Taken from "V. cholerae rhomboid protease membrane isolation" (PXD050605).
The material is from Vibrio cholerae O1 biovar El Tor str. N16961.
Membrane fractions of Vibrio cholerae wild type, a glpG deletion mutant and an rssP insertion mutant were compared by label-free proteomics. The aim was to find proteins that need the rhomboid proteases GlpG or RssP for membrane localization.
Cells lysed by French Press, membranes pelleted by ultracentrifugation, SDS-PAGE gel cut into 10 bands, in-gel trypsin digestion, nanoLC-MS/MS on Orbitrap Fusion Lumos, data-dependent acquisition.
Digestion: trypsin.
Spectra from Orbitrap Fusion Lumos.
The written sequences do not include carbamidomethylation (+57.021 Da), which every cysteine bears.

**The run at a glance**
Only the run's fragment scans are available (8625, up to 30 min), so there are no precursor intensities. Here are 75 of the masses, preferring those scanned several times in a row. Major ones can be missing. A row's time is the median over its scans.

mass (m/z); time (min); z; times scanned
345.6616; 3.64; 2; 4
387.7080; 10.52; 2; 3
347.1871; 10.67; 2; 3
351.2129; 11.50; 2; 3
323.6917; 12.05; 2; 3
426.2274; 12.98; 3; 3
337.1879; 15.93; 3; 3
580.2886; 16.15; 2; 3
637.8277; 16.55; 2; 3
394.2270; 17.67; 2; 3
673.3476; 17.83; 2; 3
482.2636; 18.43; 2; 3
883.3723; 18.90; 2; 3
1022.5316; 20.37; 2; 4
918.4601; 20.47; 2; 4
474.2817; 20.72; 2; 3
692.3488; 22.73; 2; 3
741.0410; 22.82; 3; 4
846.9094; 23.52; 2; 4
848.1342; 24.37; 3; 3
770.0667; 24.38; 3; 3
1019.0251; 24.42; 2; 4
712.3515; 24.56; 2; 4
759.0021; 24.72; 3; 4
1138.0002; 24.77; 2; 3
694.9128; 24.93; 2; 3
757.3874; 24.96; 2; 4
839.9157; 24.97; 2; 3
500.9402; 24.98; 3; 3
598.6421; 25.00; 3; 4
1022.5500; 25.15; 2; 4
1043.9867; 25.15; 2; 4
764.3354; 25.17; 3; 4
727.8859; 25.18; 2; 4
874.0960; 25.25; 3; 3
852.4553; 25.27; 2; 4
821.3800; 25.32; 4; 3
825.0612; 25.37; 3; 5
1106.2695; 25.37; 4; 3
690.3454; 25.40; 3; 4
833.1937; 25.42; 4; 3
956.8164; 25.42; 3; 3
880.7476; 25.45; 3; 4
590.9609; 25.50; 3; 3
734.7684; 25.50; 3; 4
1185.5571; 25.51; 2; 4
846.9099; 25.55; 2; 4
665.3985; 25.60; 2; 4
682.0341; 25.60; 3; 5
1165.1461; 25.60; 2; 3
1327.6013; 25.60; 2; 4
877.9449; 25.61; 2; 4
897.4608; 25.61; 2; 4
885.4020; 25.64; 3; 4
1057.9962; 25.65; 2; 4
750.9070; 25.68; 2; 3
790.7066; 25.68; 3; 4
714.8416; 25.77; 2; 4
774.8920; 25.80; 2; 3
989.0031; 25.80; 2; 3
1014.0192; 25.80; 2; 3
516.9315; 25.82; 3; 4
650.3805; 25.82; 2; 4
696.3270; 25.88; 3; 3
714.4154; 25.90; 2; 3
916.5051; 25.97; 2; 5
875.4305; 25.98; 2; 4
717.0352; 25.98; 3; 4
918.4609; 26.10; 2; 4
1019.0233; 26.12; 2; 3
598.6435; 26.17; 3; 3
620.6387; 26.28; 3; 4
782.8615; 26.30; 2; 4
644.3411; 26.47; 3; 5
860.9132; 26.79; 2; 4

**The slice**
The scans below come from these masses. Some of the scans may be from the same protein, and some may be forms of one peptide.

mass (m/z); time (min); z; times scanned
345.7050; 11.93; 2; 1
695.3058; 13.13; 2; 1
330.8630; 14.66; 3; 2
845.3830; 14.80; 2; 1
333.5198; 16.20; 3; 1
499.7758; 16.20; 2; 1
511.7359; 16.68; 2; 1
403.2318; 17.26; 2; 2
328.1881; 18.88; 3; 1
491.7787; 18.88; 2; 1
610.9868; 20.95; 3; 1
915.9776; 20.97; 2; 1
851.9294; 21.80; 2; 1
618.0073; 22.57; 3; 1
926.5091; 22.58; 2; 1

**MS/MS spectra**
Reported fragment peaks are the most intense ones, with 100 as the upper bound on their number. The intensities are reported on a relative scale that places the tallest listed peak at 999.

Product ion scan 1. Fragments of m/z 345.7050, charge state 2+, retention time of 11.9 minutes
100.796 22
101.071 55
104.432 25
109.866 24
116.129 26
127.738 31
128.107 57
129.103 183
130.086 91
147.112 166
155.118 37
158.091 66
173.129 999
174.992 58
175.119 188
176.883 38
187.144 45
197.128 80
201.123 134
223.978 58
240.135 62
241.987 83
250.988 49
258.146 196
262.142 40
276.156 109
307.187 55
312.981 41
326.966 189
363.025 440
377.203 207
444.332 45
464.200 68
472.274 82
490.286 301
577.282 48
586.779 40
Rank 1: none found

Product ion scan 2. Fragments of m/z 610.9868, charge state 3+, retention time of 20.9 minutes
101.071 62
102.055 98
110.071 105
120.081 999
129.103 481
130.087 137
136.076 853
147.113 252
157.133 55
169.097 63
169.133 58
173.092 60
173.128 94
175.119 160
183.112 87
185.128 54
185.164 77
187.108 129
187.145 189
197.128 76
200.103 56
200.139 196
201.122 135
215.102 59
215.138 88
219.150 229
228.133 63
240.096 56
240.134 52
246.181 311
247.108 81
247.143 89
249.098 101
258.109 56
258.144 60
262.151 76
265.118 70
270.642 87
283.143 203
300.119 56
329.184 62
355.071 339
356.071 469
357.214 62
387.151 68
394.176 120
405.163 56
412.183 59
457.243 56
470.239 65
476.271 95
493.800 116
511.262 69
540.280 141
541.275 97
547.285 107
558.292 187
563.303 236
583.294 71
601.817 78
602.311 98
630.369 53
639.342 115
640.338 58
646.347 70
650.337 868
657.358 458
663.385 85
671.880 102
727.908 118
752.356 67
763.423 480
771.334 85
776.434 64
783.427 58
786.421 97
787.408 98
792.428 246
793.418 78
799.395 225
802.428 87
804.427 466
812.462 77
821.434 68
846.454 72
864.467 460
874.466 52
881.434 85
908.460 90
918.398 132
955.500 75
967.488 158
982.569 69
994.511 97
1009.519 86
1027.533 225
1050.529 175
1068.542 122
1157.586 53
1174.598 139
Rank 1: KEAQTVFYTLSSTEVK [secure, 99%]
Peaks accounted for:
101.07: immonium Q
102.06: immonium E
120.08: immonium F
129.10: y1-H2O
130.09: y1-NH3
136.08: immonium Y
147.11: y1
173.13: TV-CO internal
183.11: TV-H2O internal
187.15: TL-CO internal
197.13: TL-H2O internal
200.10: AQ internal
201.12: TV internal
215.14: TL internal
219.15: VF-CO internal
240.13: b2-H2O
246.18: y2
247.11: YT-H2O internal
247.14: VF internal
258.14: b2
265.12: YT internal
270.64: b5-H2O²⁺
329.18: b3
357.21: y3-H2O
405.16: SSTE internal
457.24: b4
476.27: y4
540.28: b5-H2O
558.29: b5
563.30: y5
639.34: b6-H2O
640.34: b6-NH3
650.34: y6
657.36: b6
763.42: y7
776.43: a7
786.42: b7-H2O
787.41: y14²⁺
804.43: b7
846.45: y8-H2O
864.47: y8
967.49: b8
1009.52: y9-H2O
1027.53: y9
1050.53: b9-H2O
1068.54: b9
1157.59: y10-NH3
1174.60: y10

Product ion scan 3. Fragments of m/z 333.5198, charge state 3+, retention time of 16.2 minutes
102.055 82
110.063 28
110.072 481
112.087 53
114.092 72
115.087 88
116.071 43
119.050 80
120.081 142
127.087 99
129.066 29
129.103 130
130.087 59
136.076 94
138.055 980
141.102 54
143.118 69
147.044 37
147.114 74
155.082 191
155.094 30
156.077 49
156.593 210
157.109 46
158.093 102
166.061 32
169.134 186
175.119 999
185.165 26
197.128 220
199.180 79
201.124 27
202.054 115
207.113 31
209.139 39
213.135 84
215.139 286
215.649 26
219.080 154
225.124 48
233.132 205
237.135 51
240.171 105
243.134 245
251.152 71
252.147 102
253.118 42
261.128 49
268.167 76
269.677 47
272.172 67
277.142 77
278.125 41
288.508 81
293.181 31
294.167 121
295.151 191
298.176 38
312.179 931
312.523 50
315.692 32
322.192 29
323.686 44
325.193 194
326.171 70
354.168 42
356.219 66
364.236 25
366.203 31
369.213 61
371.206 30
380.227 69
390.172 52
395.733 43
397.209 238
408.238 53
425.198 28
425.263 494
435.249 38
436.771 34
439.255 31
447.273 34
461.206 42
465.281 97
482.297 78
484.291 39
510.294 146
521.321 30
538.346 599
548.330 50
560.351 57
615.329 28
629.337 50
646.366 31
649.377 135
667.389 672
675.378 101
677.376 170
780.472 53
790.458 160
Rank 1: AM[+15.9949]IELLHR [secure, 99%]
Peaks accounted for:
102.06: immonium E
110.07: immonium H
112.09: immonium R-NH3
155.08: b2-CH4SO
156.59: y2²⁺
157.11: y1-H2O
158.09: y1-NH3
175.12: y1
213.14: y3²⁺
215.14: IE-CO internal
219.08: b2
225.12: IE-H2O internal
233.13: M[+15.9949]I-CO internal
243.13: IE internal
251.15: LH internal
261.13: M[+15.9949]I internal
268.17: b3-CH4SO
269.68: y4²⁺
294.17: y2-H2O
295.15: y2-NH3
312.18: y2
325.19: y5-H2O²⁺
356.22: IEL internal
364.24: LLH internal
390.17: M[+15.9949]IE internal
397.21: b4-CH4SO
408.24: y3-NH3
425.26: y3
461.21: b4
510.29: b5-CH4SO
521.32: y4-NH3
538.35: y4
649.38: y5-H2O
667.39: y5
780.47: y6

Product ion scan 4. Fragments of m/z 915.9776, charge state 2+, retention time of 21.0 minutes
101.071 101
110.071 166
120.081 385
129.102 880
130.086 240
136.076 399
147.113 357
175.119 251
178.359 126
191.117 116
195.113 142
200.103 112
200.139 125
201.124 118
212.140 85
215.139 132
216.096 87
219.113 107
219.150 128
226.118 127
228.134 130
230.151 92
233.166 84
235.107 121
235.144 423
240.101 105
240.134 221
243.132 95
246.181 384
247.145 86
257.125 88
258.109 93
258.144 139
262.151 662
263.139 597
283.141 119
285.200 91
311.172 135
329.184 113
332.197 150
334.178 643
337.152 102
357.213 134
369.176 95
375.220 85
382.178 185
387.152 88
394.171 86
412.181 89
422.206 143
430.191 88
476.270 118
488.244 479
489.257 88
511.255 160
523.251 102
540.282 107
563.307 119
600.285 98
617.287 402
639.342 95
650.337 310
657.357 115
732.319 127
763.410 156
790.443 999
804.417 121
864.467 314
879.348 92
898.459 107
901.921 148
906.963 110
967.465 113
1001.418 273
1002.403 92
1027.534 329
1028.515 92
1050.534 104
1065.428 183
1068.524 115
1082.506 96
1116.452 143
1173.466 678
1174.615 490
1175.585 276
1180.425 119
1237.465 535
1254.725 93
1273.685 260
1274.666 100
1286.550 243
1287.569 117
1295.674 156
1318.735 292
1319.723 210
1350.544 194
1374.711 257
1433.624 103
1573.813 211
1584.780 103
The same neutral mass as scan 2, in a different charge state and at about the same time. The peaks in common include scan 2's y2, y4, y5, y6, y7, y8, y9 and y10.
Rank 1: KEAQTVFYTLSSTEVK [secure, 99%]
Peaks accounted for:
101.07: immonium Q
120.08: immonium F
129.10: y1-H2O
130.09: y1-NH3
136.08: immonium Y
147.11: y1
230.15: a2
240.13: b2-H2O
246.18: y2
258.14: b2
311.17: b3-H2O
329.18: b3
357.21: y3-H2O
375.22: y3
430.19: EAQT internal
476.27: y4
511.26: TVFY internal
540.28: b5-H2O
563.31: y5
639.34: b6-H2O
650.34: y6
657.36: b6
763.41: y7
804.42: b7
864.47: y8
906.96: p-H2O²⁺
1027.53: y9
1050.53: b9-H2O
1068.52: b9
1174.62: y10
1273.69: y11
1374.71: y12
1573.81: y14

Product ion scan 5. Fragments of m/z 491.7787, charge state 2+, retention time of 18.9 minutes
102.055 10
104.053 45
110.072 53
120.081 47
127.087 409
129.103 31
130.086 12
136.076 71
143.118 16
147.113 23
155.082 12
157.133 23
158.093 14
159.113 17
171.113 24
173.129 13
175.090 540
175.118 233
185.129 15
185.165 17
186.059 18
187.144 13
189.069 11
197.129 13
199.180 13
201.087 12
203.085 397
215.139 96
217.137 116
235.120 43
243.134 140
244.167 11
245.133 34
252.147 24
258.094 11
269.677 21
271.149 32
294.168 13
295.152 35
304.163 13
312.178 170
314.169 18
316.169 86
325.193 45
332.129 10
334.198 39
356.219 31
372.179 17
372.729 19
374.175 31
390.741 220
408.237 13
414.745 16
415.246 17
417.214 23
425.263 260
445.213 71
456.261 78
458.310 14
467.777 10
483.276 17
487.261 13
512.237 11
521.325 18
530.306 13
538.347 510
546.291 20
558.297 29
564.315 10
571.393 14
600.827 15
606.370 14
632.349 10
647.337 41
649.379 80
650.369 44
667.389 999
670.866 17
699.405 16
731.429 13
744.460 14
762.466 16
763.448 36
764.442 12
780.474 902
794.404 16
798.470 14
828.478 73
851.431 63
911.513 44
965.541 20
Against scan 3, this peptide measures about 15.99 Da lighter. The peaks in common include scan 3's y1, y2, y3, y4, y4²⁺, y5 and y6. Moved by the same mass: scan 3's b2 to 203.09, b4 to 445.21.
Rank 1: AMIELLHR [secure, 99%]
Peaks accounted for:
102.06: immonium E
104.05: immonium M
110.07: immonium H
158.09: y1-NH3
175.09: a2
175.12: y1
203.09: b2
215.14: IE-CO internal
217.14: MI-CO internal
243.13: IE internal
245.13: MI internal
269.68: y4²⁺
294.17: y2-H2O
295.15: y2-NH3
312.18: y2
316.17: b3
325.19: y5-H2O²⁺
334.20: y5²⁺
356.22: IEL internal
374.18: MIE internal
390.74: y6²⁺
408.24: y3-NH3
417.21: a4
425.26: y3
445.21: b4
456.26: y7²⁺
487.26: MIEL internal
521.33: y4-NH3
538.35: y4
558.30: b5
649.38: y5-H2O
650.37: y5-NH3
667.39: y5
762.47: y6-H2O
763.45: y6-NH3
780.47: y6
911.51: y7
Probably co-isolated: LGTPHHPCLAVLR [z=3] - b2 171.11, y4 458.31, y5 571.39, y6 731.43, y7 828.48, y8 965.54

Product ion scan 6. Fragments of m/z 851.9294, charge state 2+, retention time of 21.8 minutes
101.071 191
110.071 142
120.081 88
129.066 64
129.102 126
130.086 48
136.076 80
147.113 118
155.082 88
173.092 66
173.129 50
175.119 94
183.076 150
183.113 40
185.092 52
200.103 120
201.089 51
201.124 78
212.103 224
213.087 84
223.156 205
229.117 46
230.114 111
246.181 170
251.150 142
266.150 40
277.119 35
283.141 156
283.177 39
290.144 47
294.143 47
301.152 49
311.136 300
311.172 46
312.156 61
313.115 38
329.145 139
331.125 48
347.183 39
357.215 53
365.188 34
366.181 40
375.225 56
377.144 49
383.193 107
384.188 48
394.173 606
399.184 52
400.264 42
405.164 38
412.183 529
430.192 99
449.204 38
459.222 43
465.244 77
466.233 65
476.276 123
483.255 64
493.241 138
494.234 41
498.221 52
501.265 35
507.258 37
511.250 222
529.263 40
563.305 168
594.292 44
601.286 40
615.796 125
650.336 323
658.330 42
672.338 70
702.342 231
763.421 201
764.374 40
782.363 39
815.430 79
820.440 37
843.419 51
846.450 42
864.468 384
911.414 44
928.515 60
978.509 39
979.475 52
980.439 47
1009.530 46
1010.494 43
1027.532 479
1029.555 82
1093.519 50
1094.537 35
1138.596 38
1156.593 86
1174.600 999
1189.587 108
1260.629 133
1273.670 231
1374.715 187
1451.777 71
Compared with scan 2, this peptide measures about 128.09 Da lighter. Recurring here: scan 2's y2, y4, y5, y6, y7, y8, y9 and y10. Shifted by that mass: scan 2's b3 to 201.09 (b2 here), b4 to 329.15 (b3 here), b5 to 430.19 (b4 here), b6 to 529.26 (b5 here).
Rank 1: EAQTVFYTLSSTEVK [secure, 99%]
Peaks accounted for:
101.07: immonium Q
120.08: immonium F
129.10: y1-H2O
130.09: y1-NH3
136.08: immonium Y
147.11: y1
173.09: a2
173.13: TV-CO internal
183.08: b2-H2O
183.11: TV-H2O internal
200.10: AQ internal
201.09: b2
201.12: TV internal
212.10: QT-H2O internal
229.12: EV internal
230.11: QT internal
246.18: y2
301.15: a3
311.14: b3-H2O
329.15: b3
357.22: y3-H2O
375.23: y3
405.16: SSTE internal
412.18: b4-H2O
430.19: b4
476.28: y4
501.27: a5
511.25: b5-H2O
529.26: b5
563.31: y5
650.34: y6
763.42: y7
843.42: p-NH3²⁺
846.45: y8-H2O
864.47: y8
1009.53: y9-H2O
1027.53: y9
1156.59: y10-H2O
1174.60: y10
1273.67: y11
1374.72: y12

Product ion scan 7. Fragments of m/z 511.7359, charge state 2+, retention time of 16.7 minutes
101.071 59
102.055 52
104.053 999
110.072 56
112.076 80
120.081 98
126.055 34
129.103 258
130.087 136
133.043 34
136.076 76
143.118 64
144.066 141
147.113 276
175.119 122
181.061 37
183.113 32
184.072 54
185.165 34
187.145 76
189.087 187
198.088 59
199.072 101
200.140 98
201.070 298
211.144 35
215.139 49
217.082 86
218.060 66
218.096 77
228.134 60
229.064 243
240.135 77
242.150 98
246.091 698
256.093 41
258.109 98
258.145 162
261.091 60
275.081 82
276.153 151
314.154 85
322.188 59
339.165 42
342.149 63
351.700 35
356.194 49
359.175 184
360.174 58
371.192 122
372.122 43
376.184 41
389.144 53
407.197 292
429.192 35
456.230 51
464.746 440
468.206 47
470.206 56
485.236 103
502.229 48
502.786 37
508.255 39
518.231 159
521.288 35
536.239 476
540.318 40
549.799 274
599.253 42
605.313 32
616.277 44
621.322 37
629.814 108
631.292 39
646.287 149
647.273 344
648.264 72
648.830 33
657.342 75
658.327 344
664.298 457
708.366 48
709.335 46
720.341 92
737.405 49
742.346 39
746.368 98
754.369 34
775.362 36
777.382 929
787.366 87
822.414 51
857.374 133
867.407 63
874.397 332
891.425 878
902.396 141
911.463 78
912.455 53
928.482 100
Rank 1: MNLQEMEK [secure, 99%]
Peaks accounted for:
101.07: immonium Q
102.06: immonium E
104.05: immonium M
129.10: y1-H2O
130.09: y1-NH3
147.11: y1
200.14: NL-CO internal
218.10: a2
228.13: NL internal
229.06: b2-NH3
242.15: LQ internal
246.09: b2
258.11: QE internal
258.15: y2-H2O
261.09: EM internal
276.15: y2
342.15: b3-NH3
356.19: NLQ internal
359.18: b3
371.19: LQE internal
407.20: y3
470.21: b4-NH3
485.24: NLQE internal
518.23: y4-H2O
536.24: y4
599.25: b5-NH3
616.28: b5
646.29: y5-H2O
647.27: y5-NH3
664.30: y5
777.38: y6
874.40: y7-NH3
891.43: y7

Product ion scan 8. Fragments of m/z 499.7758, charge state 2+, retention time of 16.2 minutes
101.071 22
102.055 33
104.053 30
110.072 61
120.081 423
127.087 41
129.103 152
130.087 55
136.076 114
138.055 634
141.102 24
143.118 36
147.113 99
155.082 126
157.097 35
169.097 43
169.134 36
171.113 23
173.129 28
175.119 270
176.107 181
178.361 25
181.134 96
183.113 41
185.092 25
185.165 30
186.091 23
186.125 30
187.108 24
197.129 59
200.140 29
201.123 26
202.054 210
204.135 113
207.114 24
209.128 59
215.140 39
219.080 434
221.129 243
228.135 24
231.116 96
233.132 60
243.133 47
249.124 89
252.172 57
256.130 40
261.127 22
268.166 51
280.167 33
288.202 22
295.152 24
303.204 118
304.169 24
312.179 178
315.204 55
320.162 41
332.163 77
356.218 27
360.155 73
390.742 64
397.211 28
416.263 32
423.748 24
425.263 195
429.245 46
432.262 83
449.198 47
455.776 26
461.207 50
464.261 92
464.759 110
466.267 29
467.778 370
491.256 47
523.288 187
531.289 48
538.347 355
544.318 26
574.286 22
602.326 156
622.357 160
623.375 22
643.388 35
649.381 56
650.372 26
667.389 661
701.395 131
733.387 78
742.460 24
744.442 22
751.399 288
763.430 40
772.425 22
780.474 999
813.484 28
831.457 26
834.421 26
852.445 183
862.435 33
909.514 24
Same neutral mass as scan 3, in a different charge state and at about the same time. Recurring here: scan 3's b2, b4, y1, y2, y3, y4, y5 and y6.
Rank 1: AM[+15.9949]IELLHR [secure, 99%]
Peaks accounted for:
102.06: immonium E
104.05: immonium M
110.07: immonium H
155.08: b2-CH4SO
175.12: y1
219.08: b2
268.17: b3-CH4SO
295.15: y2-NH3
304.17: a3
312.18: y2
332.16: b3
356.22: IEL internal
390.74: y6²⁺
397.21: b4-CH4SO
425.26: y3
432.26: y7-CH4SO²⁺
461.21: b4
464.26: y7²⁺
467.78: p-CH4SO²⁺
538.35: y4
574.29: b5
623.38: b6-CH4SO
649.38: y5-H2O
667.39: y5
780.47: y6
Probably co-isolated: FTEVGYVGK [z=2] - y1 147.11, y2 204.14, b2 249.12, y3 303.20, y4 466.27, y5 523.29, y6 622.36, y7 751.40, y8 852.45

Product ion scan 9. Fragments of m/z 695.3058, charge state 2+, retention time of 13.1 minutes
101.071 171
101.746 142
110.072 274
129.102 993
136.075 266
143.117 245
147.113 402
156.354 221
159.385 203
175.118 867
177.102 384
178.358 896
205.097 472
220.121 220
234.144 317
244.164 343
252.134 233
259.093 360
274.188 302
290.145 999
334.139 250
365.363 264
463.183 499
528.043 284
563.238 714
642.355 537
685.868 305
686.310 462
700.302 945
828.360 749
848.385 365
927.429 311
Rank 1: GFEEVQHGTDDR [secure, 99%]
Peaks accounted for:
101.07: immonium Q
110.07: immonium H
175.12: y1
177.10: a2
205.10: b2
259.09: EE internal
290.15: y2
334.14: b3
463.18: b4
563.24: y5
700.30: y6
828.36: y7
927.43: y8

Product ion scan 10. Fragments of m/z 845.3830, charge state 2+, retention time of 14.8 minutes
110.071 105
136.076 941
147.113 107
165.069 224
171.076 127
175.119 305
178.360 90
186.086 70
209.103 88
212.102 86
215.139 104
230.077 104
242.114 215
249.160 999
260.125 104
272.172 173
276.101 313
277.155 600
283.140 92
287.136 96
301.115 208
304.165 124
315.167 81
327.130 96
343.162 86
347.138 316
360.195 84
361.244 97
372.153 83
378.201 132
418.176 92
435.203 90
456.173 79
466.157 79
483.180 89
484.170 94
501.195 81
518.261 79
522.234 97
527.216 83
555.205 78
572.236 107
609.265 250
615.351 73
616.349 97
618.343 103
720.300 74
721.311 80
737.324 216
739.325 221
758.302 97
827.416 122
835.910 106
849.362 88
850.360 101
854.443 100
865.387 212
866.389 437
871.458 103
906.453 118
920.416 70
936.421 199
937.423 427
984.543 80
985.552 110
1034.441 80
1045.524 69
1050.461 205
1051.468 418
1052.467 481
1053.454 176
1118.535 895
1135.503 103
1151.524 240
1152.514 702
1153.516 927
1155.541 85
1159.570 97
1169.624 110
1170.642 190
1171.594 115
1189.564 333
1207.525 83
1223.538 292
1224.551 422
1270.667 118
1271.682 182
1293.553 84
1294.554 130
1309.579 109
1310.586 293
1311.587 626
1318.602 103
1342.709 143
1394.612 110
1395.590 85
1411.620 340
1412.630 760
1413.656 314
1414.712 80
Rank 1: ANN[+0.9840]AEAPDSSNAADTLK [favoured, 75%]; AN[+0.9840]NAEAPDSSNAADTLK [outside chance, 15%]
Fragments explained for the leading candidate:
147.11: y1
186.09: b2
301.12: b3
361.24: y3
372.15: b4
483.18: b5-H2O
484.17: b5-NH3
501.20: b5
555.21: b6-NH3
572.24: b6
618.34: y6
906.45: y9
1118.54: y11
1189.56: y12
1318.60: y13

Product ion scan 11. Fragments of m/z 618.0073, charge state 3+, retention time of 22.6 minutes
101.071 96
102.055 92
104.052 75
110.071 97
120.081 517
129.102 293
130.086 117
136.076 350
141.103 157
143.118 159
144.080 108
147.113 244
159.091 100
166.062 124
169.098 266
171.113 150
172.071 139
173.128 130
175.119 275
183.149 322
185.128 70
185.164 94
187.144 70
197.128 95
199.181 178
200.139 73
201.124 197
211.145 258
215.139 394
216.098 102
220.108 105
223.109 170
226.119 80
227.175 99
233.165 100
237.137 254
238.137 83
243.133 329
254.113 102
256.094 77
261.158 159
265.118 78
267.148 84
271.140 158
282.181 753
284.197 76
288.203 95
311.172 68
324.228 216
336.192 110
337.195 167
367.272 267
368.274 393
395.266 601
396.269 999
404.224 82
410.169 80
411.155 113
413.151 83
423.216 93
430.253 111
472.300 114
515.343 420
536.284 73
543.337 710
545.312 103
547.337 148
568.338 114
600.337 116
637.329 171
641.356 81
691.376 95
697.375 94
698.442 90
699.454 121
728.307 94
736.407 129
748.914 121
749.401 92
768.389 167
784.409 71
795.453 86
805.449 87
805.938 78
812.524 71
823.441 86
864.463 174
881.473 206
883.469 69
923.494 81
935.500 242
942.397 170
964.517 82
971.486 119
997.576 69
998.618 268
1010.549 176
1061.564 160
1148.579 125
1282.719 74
Rank 1: LELSQSALSQHLAWLR [probable, 90%]
Peaks accounted for:
101.07: immonium Q
102.06: immonium E
110.07: immonium H
159.09: immonium W
175.12: y1
215.14: a2
243.13: b2
288.20: y2
545.31: y4
641.36: y11²⁺
748.91: y13²⁺
795.45: y6
805.45: y14²⁺
1010.55: y8

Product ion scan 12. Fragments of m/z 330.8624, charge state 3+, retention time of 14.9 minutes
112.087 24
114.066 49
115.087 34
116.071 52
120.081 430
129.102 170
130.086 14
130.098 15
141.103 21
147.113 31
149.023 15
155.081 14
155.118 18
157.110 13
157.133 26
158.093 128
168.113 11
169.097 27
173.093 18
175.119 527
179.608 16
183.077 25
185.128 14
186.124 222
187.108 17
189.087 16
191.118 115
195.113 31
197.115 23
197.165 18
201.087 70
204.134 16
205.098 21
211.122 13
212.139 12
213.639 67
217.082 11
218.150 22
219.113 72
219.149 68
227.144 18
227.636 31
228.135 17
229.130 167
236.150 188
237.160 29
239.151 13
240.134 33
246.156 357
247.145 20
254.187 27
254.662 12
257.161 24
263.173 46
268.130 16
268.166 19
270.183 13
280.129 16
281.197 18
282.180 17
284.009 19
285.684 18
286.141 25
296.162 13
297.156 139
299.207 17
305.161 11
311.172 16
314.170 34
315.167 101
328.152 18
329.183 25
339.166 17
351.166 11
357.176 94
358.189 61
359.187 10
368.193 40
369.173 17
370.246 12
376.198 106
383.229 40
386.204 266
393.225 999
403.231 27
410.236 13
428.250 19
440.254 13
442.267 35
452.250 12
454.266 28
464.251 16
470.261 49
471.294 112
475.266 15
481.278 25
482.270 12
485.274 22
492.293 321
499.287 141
Rank 1: GKEAIVFAR [secure, 99%]
Peaks accounted for:
112.09: immonium R-NH3
120.08: immonium F
157.11: y1-H2O
157.13: AI-CO internal
158.09: y1-NH3
168.11: b2-H2O
169.10: b2-NH3
173.09: EA-CO internal
175.12: y1
183.08: EA-H2O internal
185.13: AI internal
186.12: b2
191.12: FA-CO internal
197.12: y3²⁺
201.09: EA internal
219.11: FA internal
219.15: VF-CO internal
229.13: y2-NH3
246.16: y2
247.15: VF internal
296.16: EAI-H2O internal
297.16: b3-H2O
311.17: KEA-H2O internal
314.17: EAI internal
315.17: b3
329.18: KEA internal
368.19: b4-H2O
369.17: b4-NH3
376.20: y3-NH3
386.20: b4
393.23: y3
403.23: y7²⁺
442.27: KEAI internal
471.29: a5
475.27: y4-NH3
481.28: b5-H2O
492.29: y4
499.29: b5

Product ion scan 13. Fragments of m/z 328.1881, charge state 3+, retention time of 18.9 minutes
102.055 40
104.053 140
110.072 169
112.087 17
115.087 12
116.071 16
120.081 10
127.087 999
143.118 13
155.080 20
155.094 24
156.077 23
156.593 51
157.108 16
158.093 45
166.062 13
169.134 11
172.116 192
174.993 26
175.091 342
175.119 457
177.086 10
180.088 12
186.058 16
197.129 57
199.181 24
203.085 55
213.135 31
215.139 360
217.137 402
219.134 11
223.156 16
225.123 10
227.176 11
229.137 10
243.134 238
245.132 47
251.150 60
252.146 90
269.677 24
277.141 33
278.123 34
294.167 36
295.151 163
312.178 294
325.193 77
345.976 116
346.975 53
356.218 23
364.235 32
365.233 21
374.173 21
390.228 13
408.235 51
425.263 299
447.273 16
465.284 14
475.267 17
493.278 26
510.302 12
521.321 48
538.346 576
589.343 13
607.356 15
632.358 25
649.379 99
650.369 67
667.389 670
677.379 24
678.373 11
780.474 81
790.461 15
Same neutral mass as scan 5, at another charge and at about the same time. The peaks in common include scan 5's b2, y1, y2, y3, y4, y4²⁺, y5 and y6.
Rank 1: AMIELLHR [secure, 99%]
Peaks accounted for:
102.06: immonium E
104.05: immonium M
110.07: immonium H
112.09: immonium R-NH3
156.59: y2²⁺
157.11: y1-H2O
158.09: y1-NH3
175.09: a2
175.12: y1
199.18: LL-CO internal
203.09: b2
213.14: y3²⁺
215.14: IE-CO internal
217.14: MI-CO internal
223.16: LH-CO internal
225.12: IE-H2O internal
227.18: LL internal
243.13: IE internal
245.13: MI internal
251.15: LH internal
269.68: y4²⁺
294.17: y2-H2O
295.15: y2-NH3
312.18: y2
325.19: y5-H2O²⁺
356.22: IEL internal
364.24: LLH internal
374.17: MIE internal
408.24: y3-NH3
425.26: y3
493.28: ELLH internal
521.32: y4-NH3
538.35: y4
649.38: y5-H2O
650.37: y5-NH3
667.39: y5
780.47: y6

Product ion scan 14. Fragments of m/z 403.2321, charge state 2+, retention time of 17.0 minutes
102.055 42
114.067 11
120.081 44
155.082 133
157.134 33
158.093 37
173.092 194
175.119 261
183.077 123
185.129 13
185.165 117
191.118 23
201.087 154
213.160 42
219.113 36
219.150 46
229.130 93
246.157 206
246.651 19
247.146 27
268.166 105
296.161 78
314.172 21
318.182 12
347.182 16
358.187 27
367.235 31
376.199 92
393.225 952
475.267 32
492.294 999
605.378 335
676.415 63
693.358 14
Against scan 12, the neutral mass is about 185.12 Da lighter. Shared peaks include that scan's y1, y2, y3 and y4. Moved by the same mass: that scan's b4 to 201.09 (b2 here), b5 to 314.17 (b3 here).
Rank 1: EAIVFAR [secure, 99%]
Peaks accounted for:
102.06: a1
120.08: immonium F
157.13: AI-CO internal
158.09: y1-NH3
173.09: a2
175.12: y1
183.08: b2-H2O
185.13: AI internal
185.17: IV-CO internal
191.12: FA-CO internal
201.09: b2
213.16: IV internal
219.11: FA internal
219.15: VF-CO internal
229.13: y2-NH3
246.16: y2
246.65: y4²⁺
247.15: VF internal
296.16: b3-H2O
314.17: b3
318.18: VFA internal
376.20: y3-NH3
393.23: y3
475.27: y4-NH3
492.29: y4
605.38: y5
676.42: y6

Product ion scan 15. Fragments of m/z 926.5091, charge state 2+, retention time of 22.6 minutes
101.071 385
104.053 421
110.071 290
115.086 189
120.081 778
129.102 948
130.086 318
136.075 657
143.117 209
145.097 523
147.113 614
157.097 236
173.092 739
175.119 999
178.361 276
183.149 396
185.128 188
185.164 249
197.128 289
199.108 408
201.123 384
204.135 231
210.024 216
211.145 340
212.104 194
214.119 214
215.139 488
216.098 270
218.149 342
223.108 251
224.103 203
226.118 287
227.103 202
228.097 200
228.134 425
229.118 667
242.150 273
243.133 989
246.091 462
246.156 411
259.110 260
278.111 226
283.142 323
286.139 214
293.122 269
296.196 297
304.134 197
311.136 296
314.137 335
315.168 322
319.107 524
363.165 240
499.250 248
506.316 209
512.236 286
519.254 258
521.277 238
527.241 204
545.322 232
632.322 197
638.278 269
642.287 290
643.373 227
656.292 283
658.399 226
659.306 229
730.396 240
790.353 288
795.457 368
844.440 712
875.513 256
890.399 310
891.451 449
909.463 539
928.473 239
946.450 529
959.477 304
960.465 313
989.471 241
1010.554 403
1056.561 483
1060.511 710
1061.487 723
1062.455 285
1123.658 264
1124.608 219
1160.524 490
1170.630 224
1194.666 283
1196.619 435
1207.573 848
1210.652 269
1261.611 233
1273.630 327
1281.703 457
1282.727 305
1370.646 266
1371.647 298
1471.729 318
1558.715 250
Same neutral mass as scan 11, in a different charge state and at about the same time. The peaks in common include scan 11's b2, y1, y4, y6 and y8.
Rank 1: LELSQSALSQHLAWLR [probable, 90%]
Peaks accounted for:
101.07: immonium Q
110.07: immonium H
175.12: y1
215.14: a2
243.13: b2
545.32: y4
658.40: y5
795.46: y6
1010.55: y8
1123.66: y9
1194.67: y10
1281.70: y11

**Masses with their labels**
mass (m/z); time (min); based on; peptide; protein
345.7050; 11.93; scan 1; unassigned; -
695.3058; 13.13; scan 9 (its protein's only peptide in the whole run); GFEEVQHGTDDR; speA (rests on one peptide)
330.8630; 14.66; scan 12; GKEAIVFAR; secE
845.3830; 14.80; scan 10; ANN[+0.9840]AEAPDSSNAADTLK (site uncertain); secE
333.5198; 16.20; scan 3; AM[+15.9949]IELLHR; hlyU
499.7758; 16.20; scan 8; AM[+15.9949]IELLHR; hlyU
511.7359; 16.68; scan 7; MNLQEMEK; hlyU
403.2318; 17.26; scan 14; EAIVFAR; secE
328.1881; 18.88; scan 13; AMIELLHR; hlyU
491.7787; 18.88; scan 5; AMIELLHR; hlyU
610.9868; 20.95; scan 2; KEAQTVFYTLSSTEVK; hlyU
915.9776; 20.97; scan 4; KEAQTVFYTLSSTEVK; hlyU
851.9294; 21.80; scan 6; EAQTVFYTLSSTEVK; hlyU
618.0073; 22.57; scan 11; LELSQSALSQHLAWLR; hlyU
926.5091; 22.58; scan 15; LELSQSALSQHLAWLR; hlyU

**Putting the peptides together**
- Scans 2, 3, 4, 5, 6, 7, 8, 11, 13 and 15: 5 peptides of Transcriptional activator HlyU (hlyU, P52695). These scans cover residues 9-16, 54-69 and 78-101 of its 108 residues.
- Scans 10, 12 and 14: 3 peptides of Protein translocase subunit SecE (secE, Q9KV36). These scans cover residues 3-19 and 66-74 of its 126 residues.